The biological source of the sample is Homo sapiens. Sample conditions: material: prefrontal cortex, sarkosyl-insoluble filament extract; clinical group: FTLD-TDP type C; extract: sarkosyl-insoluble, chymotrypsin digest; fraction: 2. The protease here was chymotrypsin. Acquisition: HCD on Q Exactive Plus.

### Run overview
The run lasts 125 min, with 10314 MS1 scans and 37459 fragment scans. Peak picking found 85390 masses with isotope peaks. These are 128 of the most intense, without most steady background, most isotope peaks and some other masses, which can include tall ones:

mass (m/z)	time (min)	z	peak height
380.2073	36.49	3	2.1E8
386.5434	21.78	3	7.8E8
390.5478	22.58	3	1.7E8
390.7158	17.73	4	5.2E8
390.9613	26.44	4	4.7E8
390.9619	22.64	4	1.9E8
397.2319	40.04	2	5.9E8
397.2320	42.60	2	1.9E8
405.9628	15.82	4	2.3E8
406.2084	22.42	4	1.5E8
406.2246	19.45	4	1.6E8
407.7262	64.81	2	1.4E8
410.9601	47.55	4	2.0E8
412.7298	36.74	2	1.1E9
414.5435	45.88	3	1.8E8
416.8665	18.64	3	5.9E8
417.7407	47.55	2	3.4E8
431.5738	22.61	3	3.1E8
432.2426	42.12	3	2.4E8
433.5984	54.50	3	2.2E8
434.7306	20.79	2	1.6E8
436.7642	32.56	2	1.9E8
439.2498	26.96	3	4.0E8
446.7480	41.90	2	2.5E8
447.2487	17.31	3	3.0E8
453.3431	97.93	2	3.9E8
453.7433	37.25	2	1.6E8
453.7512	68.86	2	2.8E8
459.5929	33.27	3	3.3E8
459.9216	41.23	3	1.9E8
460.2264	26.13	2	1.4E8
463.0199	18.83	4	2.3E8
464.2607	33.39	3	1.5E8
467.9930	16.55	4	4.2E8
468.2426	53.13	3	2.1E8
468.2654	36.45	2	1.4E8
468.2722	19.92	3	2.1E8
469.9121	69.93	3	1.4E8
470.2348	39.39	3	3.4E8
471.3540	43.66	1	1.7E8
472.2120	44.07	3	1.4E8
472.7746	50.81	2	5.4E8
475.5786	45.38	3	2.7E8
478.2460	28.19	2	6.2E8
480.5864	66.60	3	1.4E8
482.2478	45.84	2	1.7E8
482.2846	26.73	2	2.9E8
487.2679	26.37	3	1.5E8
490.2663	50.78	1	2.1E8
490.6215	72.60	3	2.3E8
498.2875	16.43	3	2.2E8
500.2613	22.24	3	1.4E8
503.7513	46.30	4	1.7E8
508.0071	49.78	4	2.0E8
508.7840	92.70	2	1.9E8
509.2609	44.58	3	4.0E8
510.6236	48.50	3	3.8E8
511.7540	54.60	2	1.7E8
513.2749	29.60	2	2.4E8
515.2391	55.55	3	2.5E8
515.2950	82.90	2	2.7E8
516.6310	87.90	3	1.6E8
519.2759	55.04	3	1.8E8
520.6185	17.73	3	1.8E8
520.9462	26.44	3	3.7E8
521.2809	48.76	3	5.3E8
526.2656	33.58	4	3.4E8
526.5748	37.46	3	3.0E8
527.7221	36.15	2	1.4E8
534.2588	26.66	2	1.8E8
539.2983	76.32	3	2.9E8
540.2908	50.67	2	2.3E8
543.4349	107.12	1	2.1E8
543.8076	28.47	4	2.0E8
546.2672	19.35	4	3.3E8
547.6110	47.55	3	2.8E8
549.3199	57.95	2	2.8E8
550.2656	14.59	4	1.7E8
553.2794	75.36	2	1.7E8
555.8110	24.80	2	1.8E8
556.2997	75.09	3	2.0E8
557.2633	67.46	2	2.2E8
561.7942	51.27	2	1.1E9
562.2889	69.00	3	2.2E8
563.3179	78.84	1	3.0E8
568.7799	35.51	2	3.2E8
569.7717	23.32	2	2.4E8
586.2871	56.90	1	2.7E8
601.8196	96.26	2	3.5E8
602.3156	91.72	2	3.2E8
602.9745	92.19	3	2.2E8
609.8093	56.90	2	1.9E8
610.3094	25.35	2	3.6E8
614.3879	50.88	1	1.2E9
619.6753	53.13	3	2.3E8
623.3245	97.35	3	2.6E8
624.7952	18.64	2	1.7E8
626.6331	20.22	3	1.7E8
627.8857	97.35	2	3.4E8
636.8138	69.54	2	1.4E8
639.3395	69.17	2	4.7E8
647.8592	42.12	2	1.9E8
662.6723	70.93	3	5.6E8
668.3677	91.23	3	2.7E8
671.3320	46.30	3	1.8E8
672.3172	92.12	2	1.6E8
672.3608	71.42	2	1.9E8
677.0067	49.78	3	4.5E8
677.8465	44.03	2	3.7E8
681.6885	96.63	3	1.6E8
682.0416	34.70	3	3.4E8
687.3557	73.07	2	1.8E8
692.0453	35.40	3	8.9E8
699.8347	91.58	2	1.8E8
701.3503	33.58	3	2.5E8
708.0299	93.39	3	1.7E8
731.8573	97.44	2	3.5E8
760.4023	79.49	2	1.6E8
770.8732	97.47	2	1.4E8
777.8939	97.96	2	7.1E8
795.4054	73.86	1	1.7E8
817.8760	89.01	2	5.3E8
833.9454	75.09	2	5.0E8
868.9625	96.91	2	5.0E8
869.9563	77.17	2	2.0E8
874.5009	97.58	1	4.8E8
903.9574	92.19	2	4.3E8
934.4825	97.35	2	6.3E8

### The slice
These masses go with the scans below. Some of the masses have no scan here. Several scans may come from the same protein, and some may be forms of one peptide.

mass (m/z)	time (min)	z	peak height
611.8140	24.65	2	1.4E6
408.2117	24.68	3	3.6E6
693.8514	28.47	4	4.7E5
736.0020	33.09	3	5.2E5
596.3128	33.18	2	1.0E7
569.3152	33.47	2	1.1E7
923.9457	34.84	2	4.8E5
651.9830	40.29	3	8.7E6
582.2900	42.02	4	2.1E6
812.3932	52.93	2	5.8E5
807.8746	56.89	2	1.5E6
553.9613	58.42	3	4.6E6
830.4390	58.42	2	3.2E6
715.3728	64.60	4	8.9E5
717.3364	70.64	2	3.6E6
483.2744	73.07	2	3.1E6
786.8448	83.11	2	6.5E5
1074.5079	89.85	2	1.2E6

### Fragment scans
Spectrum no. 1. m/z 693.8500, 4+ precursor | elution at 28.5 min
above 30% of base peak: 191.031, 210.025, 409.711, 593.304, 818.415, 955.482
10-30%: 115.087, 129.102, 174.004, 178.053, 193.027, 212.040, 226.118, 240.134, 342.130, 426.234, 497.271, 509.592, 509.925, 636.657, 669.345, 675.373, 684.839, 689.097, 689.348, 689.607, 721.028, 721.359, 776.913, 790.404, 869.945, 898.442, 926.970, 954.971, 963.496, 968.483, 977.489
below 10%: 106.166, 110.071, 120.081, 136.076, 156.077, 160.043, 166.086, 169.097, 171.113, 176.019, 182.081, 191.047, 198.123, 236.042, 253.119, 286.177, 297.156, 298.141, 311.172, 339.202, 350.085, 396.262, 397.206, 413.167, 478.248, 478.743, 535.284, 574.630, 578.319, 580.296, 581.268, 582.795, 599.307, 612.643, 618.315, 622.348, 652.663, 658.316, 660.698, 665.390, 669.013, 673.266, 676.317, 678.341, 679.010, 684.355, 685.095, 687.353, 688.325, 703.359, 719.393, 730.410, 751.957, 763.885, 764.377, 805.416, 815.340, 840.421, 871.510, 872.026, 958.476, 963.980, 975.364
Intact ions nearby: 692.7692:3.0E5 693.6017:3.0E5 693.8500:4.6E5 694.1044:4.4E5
Suggested sequence: AAAGRAAREKPLSASDGEGGTPQPSRAY via the M+1 peak
Match probability: 90%
Close rivals: nothing close
Protein: Protein bassoon (BSN, Q9UPA5)
Fragment ions:
a2	115.09
imm. Y	136.08
y1	182.08
y2	253.12
y5²⁺	297.16
y7²⁺	409.71
y4-H2O	478.25
b18³⁺	580.30
y5	593.30
b19³⁺	599.31
b20³⁺	618.32
b22³⁺	684.36
precursor-H2O⁴⁺	689.10
precursor-NH3⁴⁺	689.35
y6-H2O	703.36
b15²⁺	719.39
y6	721.36
b16²⁺	776.91
b17²⁺	805.42
y7	818.42
b26³⁺	840.42
b18²⁺	869.95
b19²⁺	898.44
b20²⁺	926.97
y9-H2O	958.48
b21-H2O²⁺	968.48
b21²⁺	977.49

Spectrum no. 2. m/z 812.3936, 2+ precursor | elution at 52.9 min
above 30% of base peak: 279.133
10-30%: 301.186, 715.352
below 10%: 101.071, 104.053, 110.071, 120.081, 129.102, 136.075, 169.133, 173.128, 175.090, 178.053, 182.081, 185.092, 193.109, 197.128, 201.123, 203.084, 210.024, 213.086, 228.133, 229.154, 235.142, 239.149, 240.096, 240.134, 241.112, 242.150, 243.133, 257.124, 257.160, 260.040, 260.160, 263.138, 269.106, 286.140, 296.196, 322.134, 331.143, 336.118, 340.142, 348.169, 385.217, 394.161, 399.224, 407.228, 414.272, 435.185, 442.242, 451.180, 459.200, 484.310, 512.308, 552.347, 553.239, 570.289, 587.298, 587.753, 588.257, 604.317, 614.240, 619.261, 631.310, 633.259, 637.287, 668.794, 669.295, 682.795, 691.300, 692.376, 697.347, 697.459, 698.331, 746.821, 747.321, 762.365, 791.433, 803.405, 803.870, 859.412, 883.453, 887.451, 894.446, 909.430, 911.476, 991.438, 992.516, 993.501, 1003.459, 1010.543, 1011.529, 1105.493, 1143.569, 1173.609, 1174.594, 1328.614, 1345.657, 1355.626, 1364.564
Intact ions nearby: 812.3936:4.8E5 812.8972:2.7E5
Suggested sequence: MAQQKQPVVYGDPY
Match probability: 99%
Close rivals: nothing close
Protein: Protein bassoon (BSN, Q9UPA5)
Fragment ions:
imm. Q	101.07
imm. M	104.05
imm. Y	136.08
internal PV-CO	169.13
a2	175.09
y1	182.08
internal DP-CO	185.09
internal PV	197.13
b2	203.08
internal DP	213.09
internal VY-CO	235.14
internal QQ	257.12
internal QK	257.16
internal VY	263.14
y2	279.13
internal PVV	296.20
b3	331.14
internal YGD	336.12
internal QQK	385.22
y3	394.16
internal VYGD	435.19
y4	451.18
b4	459.20
b5	587.30
y5	614.24
internal PVVYGD	631.31
b6-H2O	697.35
b6-NH3	698.33
b6	715.35
precursor-NH3²⁺	803.87
b8-NH3	894.45
y8	909.43
b8	911.48
b9	1010.54
b10	1173.61
b12-NH3	1328.61
b12	1345.66

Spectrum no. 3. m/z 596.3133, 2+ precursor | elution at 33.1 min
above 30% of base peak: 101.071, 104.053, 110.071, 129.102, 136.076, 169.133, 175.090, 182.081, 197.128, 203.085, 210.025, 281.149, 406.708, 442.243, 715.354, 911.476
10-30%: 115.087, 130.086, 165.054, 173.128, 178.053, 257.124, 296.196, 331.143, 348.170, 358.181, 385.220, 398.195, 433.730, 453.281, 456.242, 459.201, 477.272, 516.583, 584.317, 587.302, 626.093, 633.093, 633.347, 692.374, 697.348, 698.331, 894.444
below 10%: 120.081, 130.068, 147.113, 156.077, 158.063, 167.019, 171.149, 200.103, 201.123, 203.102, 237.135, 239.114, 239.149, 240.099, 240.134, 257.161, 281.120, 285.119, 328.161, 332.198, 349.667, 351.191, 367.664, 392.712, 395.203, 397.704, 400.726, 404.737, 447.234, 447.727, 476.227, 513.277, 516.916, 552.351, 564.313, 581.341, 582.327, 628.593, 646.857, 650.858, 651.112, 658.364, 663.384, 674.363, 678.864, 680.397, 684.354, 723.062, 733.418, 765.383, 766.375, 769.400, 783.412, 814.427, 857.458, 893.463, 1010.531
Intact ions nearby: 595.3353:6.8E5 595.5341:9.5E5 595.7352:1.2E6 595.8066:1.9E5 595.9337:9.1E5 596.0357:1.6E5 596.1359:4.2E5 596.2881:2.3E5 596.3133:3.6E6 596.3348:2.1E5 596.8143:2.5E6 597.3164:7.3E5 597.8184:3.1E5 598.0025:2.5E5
Against scan 2, the neutral mass is about 432.16 Da lighter. The peaks in common include that scan's b2, b3, b4, b5, b6, b8 and y1. Moved by the same mass: that scan's y8 to 477.27 (y4 here).
Suggested sequence: MAQQKQPVVY
Match probability: 99%
Close rivals: nothing close
Protein: Protein bassoon (BSN, Q9UPA5)
Fragment ions:
imm. Q	101.07
imm. M	104.05
imm. Y	136.08
internal PV-CO	169.13
a2	175.09
y1	182.08
internal PV	197.13
internal AQ	200.10
b2	203.09
internal QQ	257.12
internal QK	257.16
y2	281.15
internal PVV	296.20
internal AQQ	328.16
b3	331.14
b6-NH3²⁺	349.67
b6²⁺	358.18
internal QQK	385.22
b7-H2O²⁺	397.70
b7-NH3²⁺	398.20
b7²⁺	406.71
b8-H2O²⁺	447.23
b8-NH3²⁺	447.73
internal KQPV	453.28
b8²⁺	456.24
b4	459.20
y4	477.27
internal QQKQ	513.28
b5	587.30
b6-H2O	697.35
b6-NH3	698.33
b6	715.35
y6	733.42
b8-H2O	893.46
b8-NH3	894.44
b8	911.48

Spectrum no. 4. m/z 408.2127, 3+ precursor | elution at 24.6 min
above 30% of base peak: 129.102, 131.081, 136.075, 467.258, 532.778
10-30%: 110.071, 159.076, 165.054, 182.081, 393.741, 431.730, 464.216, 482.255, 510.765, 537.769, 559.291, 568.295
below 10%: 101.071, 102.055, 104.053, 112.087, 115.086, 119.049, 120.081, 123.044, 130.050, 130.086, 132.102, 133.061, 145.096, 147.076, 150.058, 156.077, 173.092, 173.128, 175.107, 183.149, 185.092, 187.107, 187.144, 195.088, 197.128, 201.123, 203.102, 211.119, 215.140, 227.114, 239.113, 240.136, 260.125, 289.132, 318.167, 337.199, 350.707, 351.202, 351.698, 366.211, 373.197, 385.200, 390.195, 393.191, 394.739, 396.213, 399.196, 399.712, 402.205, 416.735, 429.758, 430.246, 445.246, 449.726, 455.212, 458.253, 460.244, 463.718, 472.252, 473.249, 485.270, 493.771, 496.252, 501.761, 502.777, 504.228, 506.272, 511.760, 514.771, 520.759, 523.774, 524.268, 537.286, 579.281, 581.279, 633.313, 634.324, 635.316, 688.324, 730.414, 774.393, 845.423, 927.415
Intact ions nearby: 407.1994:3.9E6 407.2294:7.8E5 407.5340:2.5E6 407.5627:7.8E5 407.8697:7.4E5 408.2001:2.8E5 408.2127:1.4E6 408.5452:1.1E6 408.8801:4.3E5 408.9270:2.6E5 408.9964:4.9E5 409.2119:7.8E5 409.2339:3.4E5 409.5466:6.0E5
Suggested sequence: SATTAREISRM
Match probability: 99%
Close rivals: nothing close
Protein: Protein bassoon (BSN, Q9UPA5)
Fragment ions:
imm. E	102.06
imm. M	104.05
imm. R-NH3	112.09
a2	131.08
internal AT-CO	145.10
y1	150.06
b2	159.08
internal AT	173.09
internal IS-CO	173.13
internal TT-CO	175.11
internal TT-H2O	185.09
internal IS	201.12
internal TT	203.10
b3	260.13
y2-NH3	289.13
y3	393.19
y6²⁺	396.21
precursor-H2O³⁺	402.21
y7²⁺	431.73
y8-H2O²⁺	473.25
y8²⁺	482.26
y4	506.27
y9-H2O²⁺	523.77
y9-NH3²⁺	524.27
y9²⁺	532.78
b10²⁺	537.29
y10-H2O²⁺	559.29
y10²⁺	568.30
y5	635.32
y6-NH3	774.39
y7-NH3	845.42

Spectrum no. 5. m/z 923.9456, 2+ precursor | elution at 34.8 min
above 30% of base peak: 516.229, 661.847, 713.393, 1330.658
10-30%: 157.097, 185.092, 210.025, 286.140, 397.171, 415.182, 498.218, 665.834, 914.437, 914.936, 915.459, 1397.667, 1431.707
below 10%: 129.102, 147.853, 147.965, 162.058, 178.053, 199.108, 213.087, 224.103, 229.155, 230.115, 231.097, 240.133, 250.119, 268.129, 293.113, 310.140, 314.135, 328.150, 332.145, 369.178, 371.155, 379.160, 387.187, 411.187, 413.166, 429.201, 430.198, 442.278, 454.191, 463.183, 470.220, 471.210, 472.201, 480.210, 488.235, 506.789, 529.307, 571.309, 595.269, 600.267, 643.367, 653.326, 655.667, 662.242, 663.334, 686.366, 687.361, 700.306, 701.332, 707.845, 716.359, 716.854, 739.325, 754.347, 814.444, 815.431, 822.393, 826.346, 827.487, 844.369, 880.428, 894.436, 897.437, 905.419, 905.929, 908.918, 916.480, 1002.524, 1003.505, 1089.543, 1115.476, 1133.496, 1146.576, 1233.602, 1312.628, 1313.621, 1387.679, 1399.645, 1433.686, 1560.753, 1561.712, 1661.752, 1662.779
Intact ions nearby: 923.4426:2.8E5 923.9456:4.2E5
Suggested sequence: SPTETPSGSSTTPSSGRPL via the M+1 peak
Match probability: 99%
Close rivals: nothing close
Protein: Protein bassoon (BSN, Q9UPA5)
Fragment ions:
a2	157.10
b2	185.09
internal PT	199.11
internal TE-H2O	213.09
y2	229.16
internal TE	231.10
b3-H2O	268.13
b3	286.14
internal PTE-H2O	310.14
internal TET-H2O	314.14
internal PTE	328.15
internal TET	332.15
a4	387.19
b4-H2O	397.17
b4	415.18
internal PTET	429.20
y4	442.28
a5	488.24
b5-H2O	498.22
b5	516.23
y5	529.31
b6-H2O	595.27
y14²⁺	665.83
y15-NH3²⁺	707.85
y7	713.39
y15²⁺	716.36
y15²⁺ 13C	716.85
b8-H2O	739.33
y8	814.44
y17-H2O²⁺	822.39
b9	844.37
precursor-H2O²⁺	914.44
precursor-NH3²⁺	914.94
y10	1002.52
y11	1089.54
b12-H2O	1115.48
b12	1133.50
y12	1146.58
y13	1233.60
y14-NH3	1313.62
y14	1330.66
y15	1431.71
y16	1560.75

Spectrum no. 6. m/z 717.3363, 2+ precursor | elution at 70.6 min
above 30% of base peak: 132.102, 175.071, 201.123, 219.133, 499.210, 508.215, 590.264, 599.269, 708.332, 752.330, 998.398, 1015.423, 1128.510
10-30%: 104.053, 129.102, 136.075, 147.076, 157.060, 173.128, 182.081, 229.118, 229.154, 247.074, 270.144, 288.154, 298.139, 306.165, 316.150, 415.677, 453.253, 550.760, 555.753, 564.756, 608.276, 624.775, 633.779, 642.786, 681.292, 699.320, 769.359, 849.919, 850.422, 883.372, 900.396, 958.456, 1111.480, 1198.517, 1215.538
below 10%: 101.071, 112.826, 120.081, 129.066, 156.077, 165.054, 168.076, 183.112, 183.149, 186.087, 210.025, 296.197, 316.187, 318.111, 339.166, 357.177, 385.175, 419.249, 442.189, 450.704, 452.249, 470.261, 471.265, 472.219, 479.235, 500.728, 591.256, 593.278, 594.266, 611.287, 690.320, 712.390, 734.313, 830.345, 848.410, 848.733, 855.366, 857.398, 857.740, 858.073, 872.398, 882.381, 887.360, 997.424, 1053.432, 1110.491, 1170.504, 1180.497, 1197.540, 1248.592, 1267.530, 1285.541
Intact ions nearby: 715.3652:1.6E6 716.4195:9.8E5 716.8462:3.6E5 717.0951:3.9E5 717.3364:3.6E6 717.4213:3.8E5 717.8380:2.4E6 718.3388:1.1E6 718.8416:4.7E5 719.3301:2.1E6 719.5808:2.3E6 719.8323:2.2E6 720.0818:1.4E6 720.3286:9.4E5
Suggested sequence: QGPGRDSAMDLSSL
Match probability: 99%
Close rivals: nothing close
Protein: Protein bassoon (BSN, Q9UPA5)
Fragment ions:
a1	101.07
imm. M	104.05
y1	132.10
internal SS-CO	147.08
internal SS-H2O	157.06
b2-H2O	168.08
internal SS	175.07
b2	186.09
y2-H2O	201.12
y2	219.13
internal DL	229.12
internal MD	247.07
y3-H2O	288.15
internal DLS-H2O	298.14
y3	306.17
internal DLS	316.15
internal AMD	318.11
y4	419.25
b9-NH3²⁺	442.19
b9²⁺	450.70
b5-NH3	479.24
b10-H2O²⁺	499.21
b10²⁺	508.22
b11-H2O²⁺	555.75
b11²⁺	564.76
b6-H2O	593.28
b6-NH3	594.27
b12-H2O²⁺	599.27
b12²⁺	608.28
b6	611.29
b13-H2O²⁺	642.79
b7-NH3	681.29
precursor-H2O²⁺	708.33
b8-NH3	752.33
b8	769.36
a9	872.40
b9-H2O	882.38
b9-NH3	883.37
b9	900.40
b10-NH3	998.40
b10	1015.42
b11-H2O	1110.49
b11-NH3	1111.48
b11	1128.51
b12-H2O	1197.54
b12-NH3	1198.52
b12	1215.54
y12	1248.59
b13-NH3	1285.54

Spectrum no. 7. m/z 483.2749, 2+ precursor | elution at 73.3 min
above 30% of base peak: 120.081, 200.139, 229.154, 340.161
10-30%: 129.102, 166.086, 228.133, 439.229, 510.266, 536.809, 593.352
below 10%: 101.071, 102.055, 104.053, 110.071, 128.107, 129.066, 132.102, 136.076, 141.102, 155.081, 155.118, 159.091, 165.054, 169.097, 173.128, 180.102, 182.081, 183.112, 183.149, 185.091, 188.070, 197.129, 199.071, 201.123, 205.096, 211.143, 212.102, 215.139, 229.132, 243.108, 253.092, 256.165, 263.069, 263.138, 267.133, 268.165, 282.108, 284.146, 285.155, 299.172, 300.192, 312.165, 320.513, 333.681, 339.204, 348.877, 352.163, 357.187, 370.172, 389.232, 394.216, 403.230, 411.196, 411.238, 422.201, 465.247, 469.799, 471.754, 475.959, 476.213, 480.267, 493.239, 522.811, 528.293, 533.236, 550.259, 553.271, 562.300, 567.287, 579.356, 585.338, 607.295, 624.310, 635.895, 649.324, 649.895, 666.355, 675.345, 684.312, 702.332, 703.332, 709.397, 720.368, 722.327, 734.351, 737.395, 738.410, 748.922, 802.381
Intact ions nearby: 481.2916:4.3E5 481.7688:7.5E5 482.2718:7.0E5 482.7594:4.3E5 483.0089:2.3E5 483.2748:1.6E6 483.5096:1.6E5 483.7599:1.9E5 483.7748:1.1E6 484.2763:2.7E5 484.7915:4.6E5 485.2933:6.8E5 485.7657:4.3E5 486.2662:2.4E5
Suggested sequence: NLPNQVAPL
Match probability: 99%
Close rivals: nothing close
Protein: Protein bassoon (BSN, Q9UPA5)
Fragment ions:
imm. Q	101.07
y1	132.10
a2	200.14
y2-H2O	211.14
b2	228.13
y2	229.15
internal VAP	268.17
internal QVA	299.17
y3	300.19
internal PNQ	340.16
b4-NH3	422.20
b4	439.23
internal PNQVA	510.27
b5-NH3	550.26
b5	567.29
b6-NH3	649.32
b6	666.36
a7	709.40
b7-NH3	720.37
b7	737.40
y7	738.41

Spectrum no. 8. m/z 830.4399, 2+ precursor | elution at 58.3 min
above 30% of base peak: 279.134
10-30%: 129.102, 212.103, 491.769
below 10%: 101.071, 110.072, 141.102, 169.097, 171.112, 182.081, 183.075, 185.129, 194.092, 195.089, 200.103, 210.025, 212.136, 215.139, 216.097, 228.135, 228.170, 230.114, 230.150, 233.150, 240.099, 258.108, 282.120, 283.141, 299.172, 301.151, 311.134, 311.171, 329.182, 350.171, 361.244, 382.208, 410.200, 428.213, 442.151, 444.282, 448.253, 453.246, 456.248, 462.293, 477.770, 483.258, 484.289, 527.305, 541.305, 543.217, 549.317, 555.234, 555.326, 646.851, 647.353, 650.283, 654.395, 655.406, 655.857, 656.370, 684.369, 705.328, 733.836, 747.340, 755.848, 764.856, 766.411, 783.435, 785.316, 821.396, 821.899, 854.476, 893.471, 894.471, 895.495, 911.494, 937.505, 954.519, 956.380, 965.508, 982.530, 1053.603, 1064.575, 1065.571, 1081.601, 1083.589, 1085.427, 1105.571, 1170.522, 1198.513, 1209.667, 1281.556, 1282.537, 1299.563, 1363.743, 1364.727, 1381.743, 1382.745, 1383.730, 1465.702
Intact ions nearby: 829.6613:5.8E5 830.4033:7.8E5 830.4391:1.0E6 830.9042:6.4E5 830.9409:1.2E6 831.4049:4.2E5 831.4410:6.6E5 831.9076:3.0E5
Suggested sequence: AQVKQVEQAVQTAPY
Match probability: 99%
Close rivals: nothing close
Protein: Protein bassoon (BSN, Q9UPA5)
Fragment ions:
imm. Q	101.07
internal AP-CO	141.10
internal AP	169.10
internal AV	171.11
y1	182.08
b2-NH3	183.08
b2	200.10
internal QT-H2O	212.10
internal QV	228.14
internal VK	228.17
internal QT	230.11
internal EQ-H2O	240.10
internal EQ	258.11
y2	279.13
internal QTA-H2O	283.14
b3	299.17
internal QTA	301.15
internal VQT-H2O	311.17
internal VQT	329.18
y3	350.17
internal VEQA	428.21
b8²⁺	456.25
b9-NH3²⁺	483.26
internal QVKQ	484.29
b9²⁺	491.77
b10²⁺	541.31
b5	555.33
b12-H2O²⁺	646.85
b12-H2O²⁺ 13C	647.35
b6	654.40
b12²⁺	655.86
b7-NH3	766.41
b7	783.44
b8-NH3	894.47
b8	911.49
b9-NH3	965.51
b9	982.53
a10	1053.60
b10-NH3	1064.58
b10-NH3 13C	1065.57
b10	1081.60
b11	1209.67
b13-H2O	1363.74
b13-NH3	1364.73
b13	1381.74
b13 13C	1382.75

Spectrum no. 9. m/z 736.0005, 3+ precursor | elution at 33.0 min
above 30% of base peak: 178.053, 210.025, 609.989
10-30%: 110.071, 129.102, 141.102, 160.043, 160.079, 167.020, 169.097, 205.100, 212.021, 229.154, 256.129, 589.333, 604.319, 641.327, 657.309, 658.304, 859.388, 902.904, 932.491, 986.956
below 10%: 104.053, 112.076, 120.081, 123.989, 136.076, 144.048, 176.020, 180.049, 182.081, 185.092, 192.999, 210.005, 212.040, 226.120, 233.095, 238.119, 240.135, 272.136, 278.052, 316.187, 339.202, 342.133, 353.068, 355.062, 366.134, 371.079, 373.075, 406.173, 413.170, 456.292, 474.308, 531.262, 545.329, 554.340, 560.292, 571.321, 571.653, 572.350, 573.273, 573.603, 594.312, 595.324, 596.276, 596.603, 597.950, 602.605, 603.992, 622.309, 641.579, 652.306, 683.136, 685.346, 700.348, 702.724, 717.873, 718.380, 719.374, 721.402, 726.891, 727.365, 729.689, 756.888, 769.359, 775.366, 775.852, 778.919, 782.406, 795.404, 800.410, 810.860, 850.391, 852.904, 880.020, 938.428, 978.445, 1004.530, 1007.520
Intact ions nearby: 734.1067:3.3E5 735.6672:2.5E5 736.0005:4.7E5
Suggested sequence: MTPASPAGSERSPSPSSTAHSY via the M+1 peak
Match probability: 90%
Close rivals: nothing close
Protein: Protein bassoon (BSN, Q9UPA5)
Fragment ions:
imm. M	104.05
imm. H	110.07
imm. Y	136.08
y1	182.08
a2	205.10
b2	233.10
y3	406.17
y20³⁺	658.30
y16²⁺	810.86
y17-H2O²⁺	850.39
y17²⁺	859.39
y18²⁺	902.90
y19²⁺	938.43
y20-NH3²⁺	978.45
y20²⁺	986.96

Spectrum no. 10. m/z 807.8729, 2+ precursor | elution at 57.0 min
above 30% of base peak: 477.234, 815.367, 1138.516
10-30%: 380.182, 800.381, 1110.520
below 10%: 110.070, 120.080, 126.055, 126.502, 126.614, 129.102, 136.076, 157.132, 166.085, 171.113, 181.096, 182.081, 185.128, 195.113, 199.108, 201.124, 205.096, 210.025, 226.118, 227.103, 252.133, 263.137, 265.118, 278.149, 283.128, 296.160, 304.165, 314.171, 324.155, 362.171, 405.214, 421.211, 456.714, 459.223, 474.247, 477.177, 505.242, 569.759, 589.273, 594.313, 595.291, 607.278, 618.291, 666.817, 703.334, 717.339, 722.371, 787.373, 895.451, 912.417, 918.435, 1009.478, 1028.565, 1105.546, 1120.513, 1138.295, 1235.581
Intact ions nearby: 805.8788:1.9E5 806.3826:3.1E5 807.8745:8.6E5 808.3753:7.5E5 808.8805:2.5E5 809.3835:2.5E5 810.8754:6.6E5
Suggested sequence: YGPRDPEPPEPPTY
Match probability: 99%
Close rivals: nothing close
Protein: Protein bassoon (BSN, Q9UPA5)
Fragment ions:
imm. Y	136.08
internal PT-CO	171.11
internal PT-H2O	181.10
y1	182.08
internal PP	195.11
internal PT	199.11
internal PE	227.10
y2-H2O	265.12
internal PPT-H2O	278.15
y2	283.13
internal PPT	296.16
internal PEP	324.16
y3-H2O	362.17
y3	380.18
internal PEPP	421.21
b8²⁺	456.71
y4-H2O	459.22
b4	474.25
y4	477.23
b9²⁺	505.24
b10²⁺	569.76
b5	589.27
b11²⁺	618.29
b12²⁺	666.82
y6	703.33
b13²⁺	717.34
a7	787.37
y7	800.38
b7	815.37
b8	912.42
b9	1009.48
a10	1110.52
b10-H2O	1120.51
b10	1138.52
b11	1235.58

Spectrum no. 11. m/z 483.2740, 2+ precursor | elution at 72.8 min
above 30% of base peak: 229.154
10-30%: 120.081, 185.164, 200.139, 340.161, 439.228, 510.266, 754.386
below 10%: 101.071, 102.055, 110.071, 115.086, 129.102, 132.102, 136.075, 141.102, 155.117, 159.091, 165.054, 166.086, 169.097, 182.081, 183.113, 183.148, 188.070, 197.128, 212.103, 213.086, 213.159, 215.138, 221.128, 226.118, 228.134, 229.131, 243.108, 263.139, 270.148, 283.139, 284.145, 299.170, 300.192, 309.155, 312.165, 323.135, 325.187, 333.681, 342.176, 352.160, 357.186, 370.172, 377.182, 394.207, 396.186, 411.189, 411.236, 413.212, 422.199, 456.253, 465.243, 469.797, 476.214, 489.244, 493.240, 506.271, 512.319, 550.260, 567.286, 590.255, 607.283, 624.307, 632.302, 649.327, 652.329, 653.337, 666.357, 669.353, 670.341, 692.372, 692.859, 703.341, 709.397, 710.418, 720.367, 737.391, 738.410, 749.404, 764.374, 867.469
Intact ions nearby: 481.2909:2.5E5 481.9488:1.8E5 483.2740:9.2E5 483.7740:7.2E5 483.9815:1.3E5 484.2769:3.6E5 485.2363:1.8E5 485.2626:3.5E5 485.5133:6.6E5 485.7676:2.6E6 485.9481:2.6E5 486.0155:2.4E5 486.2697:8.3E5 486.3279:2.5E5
Same precursor as scan 7. The peaks in common include that scan's b4, b5, b6, b7, y1, y2, y3 and y7.
Suggested sequence: NLPNQVAPL
Match probability: 99%
Close rivals: nothing close
Protein: Protein bassoon (BSN, Q9UPA5)
Fragment ions:
imm. Q	101.07
y1	132.10
internal AP-CO	141.10
internal AP	169.10
a2	200.14
internal PN	212.10
b2	228.13
y2	229.15
internal NQ	243.11
internal QVA	299.17
y3	300.19
b3	325.19
internal PNQ	340.16
internal NQV	342.18
a4	411.24
internal NQVA	413.21
b4-NH3	422.20
b4	439.23
internal PNQVA	510.27
b5-NH3	550.26
b5	567.29
b6-NH3	649.33
b6	666.36
a7	709.40
b7-NH3	720.37
b7	737.39
y7	738.41

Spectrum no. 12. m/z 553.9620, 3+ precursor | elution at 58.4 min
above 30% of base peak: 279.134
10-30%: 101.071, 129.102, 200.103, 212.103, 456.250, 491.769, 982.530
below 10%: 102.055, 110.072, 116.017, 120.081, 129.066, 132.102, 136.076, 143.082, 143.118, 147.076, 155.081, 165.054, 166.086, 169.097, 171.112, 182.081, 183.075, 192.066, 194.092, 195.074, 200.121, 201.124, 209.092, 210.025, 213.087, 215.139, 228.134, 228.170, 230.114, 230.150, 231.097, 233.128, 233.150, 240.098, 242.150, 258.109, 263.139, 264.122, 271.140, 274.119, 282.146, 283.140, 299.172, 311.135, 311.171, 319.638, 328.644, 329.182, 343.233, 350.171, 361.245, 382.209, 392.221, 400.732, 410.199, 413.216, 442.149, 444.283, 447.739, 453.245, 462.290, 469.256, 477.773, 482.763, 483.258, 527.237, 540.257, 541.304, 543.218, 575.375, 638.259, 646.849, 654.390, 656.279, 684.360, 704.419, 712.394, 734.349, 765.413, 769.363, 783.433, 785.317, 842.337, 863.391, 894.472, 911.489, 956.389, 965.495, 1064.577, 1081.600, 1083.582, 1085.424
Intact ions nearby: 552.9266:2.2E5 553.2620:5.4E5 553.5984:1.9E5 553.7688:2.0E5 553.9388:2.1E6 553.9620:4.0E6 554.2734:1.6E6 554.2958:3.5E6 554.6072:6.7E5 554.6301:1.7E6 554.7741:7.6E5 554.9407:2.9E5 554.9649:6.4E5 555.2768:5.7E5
The same neutral mass as scan 8, in a different charge state and at about the same time. Shared peaks include that scan's b8²⁺, b9, b9²⁺, b10, b10²⁺, y1, y2 and y3.
Suggested sequence: AQVKQVEQAVQTAPY
Match probability: 99%
Close rivals: nothing close
Protein: Protein bassoon (BSN, Q9UPA5)
Fragment ions:
imm. Q	101.07
imm. E	102.06
imm. Y	136.08
internal AV-CO	143.12
internal AP	169.10
internal AV	171.11
y1	182.08
b2-NH3	183.08
b2	200.10
internal QT-H2O	212.10
internal QV	228.13
internal VK	228.17
internal QT	230.11
internal EQ-H2O	240.10
internal EQ	258.11
y2	279.13
b3-NH3	282.15
b3	299.17
internal VQT-H2O	311.17
internal VQT	329.18
y3	350.17
b7²⁺	392.22
b8-NH3²⁺	447.74
b8²⁺	456.25
b9-H2O²⁺	482.76
b9-NH3²⁺	483.26
b9²⁺	491.77
b10²⁺	541.30
b12-H2O²⁺	646.85
b6	654.39
b7	783.43
b8-NH3	894.47
b8	911.49
b9-NH3	965.50
b9	982.53
b10-NH3	1064.58
b10	1081.60

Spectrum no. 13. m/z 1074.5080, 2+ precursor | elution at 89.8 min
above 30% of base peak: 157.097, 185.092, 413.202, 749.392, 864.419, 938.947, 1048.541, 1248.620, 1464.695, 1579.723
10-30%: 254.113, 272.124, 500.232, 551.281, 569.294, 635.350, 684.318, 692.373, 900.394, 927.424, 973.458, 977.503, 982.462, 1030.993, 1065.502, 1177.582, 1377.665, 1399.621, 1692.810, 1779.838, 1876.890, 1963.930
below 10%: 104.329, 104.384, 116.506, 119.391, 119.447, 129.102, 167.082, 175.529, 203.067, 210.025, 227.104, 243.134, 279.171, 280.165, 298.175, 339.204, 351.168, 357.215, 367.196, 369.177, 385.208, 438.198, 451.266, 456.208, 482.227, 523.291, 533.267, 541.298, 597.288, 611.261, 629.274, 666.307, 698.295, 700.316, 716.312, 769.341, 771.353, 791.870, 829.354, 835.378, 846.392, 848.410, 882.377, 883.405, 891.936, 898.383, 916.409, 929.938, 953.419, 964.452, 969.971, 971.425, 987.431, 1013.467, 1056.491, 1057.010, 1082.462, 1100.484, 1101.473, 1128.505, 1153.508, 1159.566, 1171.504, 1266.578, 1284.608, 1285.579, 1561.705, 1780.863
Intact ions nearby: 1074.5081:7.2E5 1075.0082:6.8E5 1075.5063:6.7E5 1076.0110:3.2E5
Suggested sequence: SPSPSLDSEAEALDGGPSRLY
Match probability: 99%
Close rivals: nothing close
Protein: Protein bassoon (BSN, Q9UPA5)
Fragment ions:
a2	157.10
b2-H2O	167.08
b2	185.09
internal DS	203.07
b3-H2O	254.11
b3	272.12
internal PSL-H2O	280.17
internal PSL	298.18
b4-H2O	351.17
b4	369.18
internal SPSL	385.21
internal PSLD	413.20
b5-H2O	438.20
y3	451.27
b5	456.21
internal PSLDS	500.23
a6	541.30
b6-H2O	551.28
b6	569.29
internal PSPSLD	597.29
internal PSLDSE	629.27
y5	635.35
b7-H2O	666.31
b7	684.32
y6	692.37
y7	749.39
b8	771.35
y8	864.42
b9-H2O	882.38
b9	900.39
b19²⁺	927.42
y18-H2O²⁺	929.94
y18²⁺	938.95
b10-H2O	953.42
b10	971.43
y19-H2O²⁺	973.46
y9	977.50
y19²⁺	982.46
y20²⁺	1030.99
y10	1048.54
precursor-H2O²⁺	1065.50
b11-H2O	1082.46
b12-H2O	1153.51
y11-H2O	1159.57
b12	1171.50
y11	1177.58
y12	1248.62
b13-H2O	1266.58
y13	1377.67
b14	1399.62
y14	1464.70
y15-H2O	1561.71
y15	1579.72
y16	1692.81
y17	1779.84
y18	1876.89
y19	1963.93

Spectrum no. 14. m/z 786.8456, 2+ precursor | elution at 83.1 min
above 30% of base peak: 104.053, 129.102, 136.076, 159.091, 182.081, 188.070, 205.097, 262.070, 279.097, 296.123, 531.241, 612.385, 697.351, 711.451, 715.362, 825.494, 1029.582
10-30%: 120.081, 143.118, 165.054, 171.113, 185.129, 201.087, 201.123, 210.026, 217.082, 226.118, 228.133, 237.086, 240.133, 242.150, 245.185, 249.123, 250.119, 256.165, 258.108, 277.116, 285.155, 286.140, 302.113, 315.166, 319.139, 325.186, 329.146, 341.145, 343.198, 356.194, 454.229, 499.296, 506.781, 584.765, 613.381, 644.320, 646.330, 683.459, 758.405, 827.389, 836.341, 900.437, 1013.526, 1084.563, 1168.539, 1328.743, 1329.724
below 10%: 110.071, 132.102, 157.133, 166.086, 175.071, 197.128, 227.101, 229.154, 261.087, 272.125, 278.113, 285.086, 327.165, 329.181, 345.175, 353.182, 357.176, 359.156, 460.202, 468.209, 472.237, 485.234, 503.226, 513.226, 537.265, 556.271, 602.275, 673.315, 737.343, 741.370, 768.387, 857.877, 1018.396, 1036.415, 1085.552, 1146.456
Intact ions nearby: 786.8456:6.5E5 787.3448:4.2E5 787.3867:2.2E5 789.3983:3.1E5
Suggested sequence: SSMSDTNLAEAGLNY
Match probability: 90%
Close rivals: nothing close
Protein: Protein bassoon (BSN, Q9UPA5)
Fragment ions:
imm. M	104.05
imm. Y	136.08
b2	175.07
y1	182.08
a3	278.11
y2-NH3	279.10
y2	296.12
y5	537.27
y7	737.34
b8	836.34
b10-H2O	1018.40
b10	1036.42
b12-H2O	1146.46

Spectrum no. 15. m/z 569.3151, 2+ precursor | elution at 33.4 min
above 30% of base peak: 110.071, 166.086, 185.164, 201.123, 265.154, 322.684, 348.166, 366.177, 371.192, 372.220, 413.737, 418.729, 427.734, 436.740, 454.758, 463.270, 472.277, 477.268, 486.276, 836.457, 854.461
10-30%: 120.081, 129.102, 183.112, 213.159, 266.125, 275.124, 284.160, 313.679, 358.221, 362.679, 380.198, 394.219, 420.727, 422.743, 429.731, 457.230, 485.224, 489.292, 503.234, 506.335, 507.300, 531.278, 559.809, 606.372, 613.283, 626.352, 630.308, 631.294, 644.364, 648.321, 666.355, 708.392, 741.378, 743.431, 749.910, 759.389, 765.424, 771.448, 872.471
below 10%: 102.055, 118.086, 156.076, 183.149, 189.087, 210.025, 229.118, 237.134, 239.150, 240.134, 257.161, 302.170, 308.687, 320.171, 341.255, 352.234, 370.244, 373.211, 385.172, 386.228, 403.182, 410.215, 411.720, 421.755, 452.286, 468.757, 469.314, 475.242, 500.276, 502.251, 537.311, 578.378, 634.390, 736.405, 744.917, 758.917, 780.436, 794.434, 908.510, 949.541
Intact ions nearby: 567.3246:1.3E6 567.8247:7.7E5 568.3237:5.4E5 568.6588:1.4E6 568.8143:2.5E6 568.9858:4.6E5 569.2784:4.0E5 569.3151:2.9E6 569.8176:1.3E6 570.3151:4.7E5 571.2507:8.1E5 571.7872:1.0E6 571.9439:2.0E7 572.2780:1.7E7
Suggested sequence: TSLAVEARKY
Match probability: 90%
Close rivals: nothing close
Protein: Protein bassoon (BSN, Q9UPA5)
Fragment ions:
imm. E	102.06
b2	189.09
b3-H2O	284.16
b3	302.17
b4	373.21
y7-NH3²⁺	410.22
y7²⁺	418.73
b5	472.28
y4	537.31
y5	666.36
y6	765.42
y7	836.46
y8	949.54

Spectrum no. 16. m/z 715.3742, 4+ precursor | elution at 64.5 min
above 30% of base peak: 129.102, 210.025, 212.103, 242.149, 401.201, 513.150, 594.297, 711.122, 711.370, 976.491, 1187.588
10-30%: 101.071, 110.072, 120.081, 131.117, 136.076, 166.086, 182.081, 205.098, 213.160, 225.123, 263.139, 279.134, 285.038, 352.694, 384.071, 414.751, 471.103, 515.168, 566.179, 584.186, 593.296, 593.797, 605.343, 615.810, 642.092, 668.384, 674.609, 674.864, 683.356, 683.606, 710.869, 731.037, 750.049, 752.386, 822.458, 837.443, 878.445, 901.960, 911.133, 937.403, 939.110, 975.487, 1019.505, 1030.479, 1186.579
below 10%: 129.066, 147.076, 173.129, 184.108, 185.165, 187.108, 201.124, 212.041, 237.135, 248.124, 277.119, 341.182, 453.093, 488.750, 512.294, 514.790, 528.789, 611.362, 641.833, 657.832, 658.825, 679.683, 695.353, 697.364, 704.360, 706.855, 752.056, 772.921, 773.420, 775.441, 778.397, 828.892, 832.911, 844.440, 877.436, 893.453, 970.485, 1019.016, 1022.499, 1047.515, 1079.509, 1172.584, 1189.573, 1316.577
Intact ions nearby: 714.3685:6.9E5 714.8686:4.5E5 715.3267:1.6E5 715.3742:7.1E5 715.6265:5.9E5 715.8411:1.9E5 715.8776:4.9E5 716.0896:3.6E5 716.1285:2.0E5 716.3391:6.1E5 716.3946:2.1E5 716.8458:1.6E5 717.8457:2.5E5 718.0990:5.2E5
Suggested sequence: RAQGVVGPGPHEEQRPYPQGLPGRLY
Match probability: 90%
Close rivals: nothing close
Protein: Protein bassoon (BSN, Q9UPA5)
Fragment ions:
imm. Q	101.07
imm. H	110.07
imm. Y	136.08
y1	182.08
b5	512.29
b11²⁺	528.79
y5	605.34
b6	611.36
b13²⁺	657.83
b7	668.38
y17³⁺	679.68
b19³⁺	695.35
precursor-H2O⁴⁺	710.87
precursor-NH3⁴⁺	711.12
precursor-NH3⁴⁺ 13C	711.37
y19³⁺	731.04
y20³⁺	750.05
b21³⁺	752.06
b21³⁺ 13C	752.39
y13²⁺	772.92
y13²⁺ 13C	773.42
y7	775.44
b9	822.46
y14²⁺	837.44
y15-NH3²⁺	893.45
y15²⁺	901.96
y16²⁺	970.49
y17²⁺	1019.02

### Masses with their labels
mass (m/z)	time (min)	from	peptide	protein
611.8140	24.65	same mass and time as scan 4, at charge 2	SATTAREISRM	BSN
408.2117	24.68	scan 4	SATTAREISRM	BSN
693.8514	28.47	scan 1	AAAGRAAREKPLSASDGEGGTPQPSRAY via the M+1 peak	BSN
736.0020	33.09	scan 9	MTPASPAGSERSPSPSSTAHSY via the M+1 peak	BSN
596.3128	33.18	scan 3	MAQQKQPVVY	BSN
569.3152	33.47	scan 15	TSLAVEARKY	BSN
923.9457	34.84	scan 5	SPTETPSGSSTTPSSGRPL via the M+1 peak	BSN
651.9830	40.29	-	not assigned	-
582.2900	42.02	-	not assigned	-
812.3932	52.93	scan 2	MAQQKQPVVYGDPY	BSN
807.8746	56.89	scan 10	YGPRDPEPPEPPTY	BSN
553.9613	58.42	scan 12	AQVKQVEQAVQTAPY	BSN
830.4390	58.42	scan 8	AQVKQVEQAVQTAPY	BSN
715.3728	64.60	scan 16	RAQGVVGPGPHEEQRPYPQGLPGRLY	BSN
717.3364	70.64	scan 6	QGPGRDSAMDLSSL	BSN
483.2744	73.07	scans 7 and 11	NLPNQVAPL	BSN
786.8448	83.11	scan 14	SSMSDTNLAEAGLNY	BSN
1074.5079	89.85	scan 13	SPSPSLDSEAEALDGGPSRLY	BSN

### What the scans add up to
- Scans 1, 2, 3, 4, 5, 6, 7, 8, 9, 10, 11, 12, 13, 14, 15 and 16: 14 peptides of Protein bassoon (BSN, Q9UPA5). These scans cover residues 1127-1147, 1163-1181, 1398-1419, 1443-1470, 1687-1696, 1742-1755, 1772-1786, 1803-1811, 1942-1996, 2006-2019 and 2091-2101 of its 3926 residues.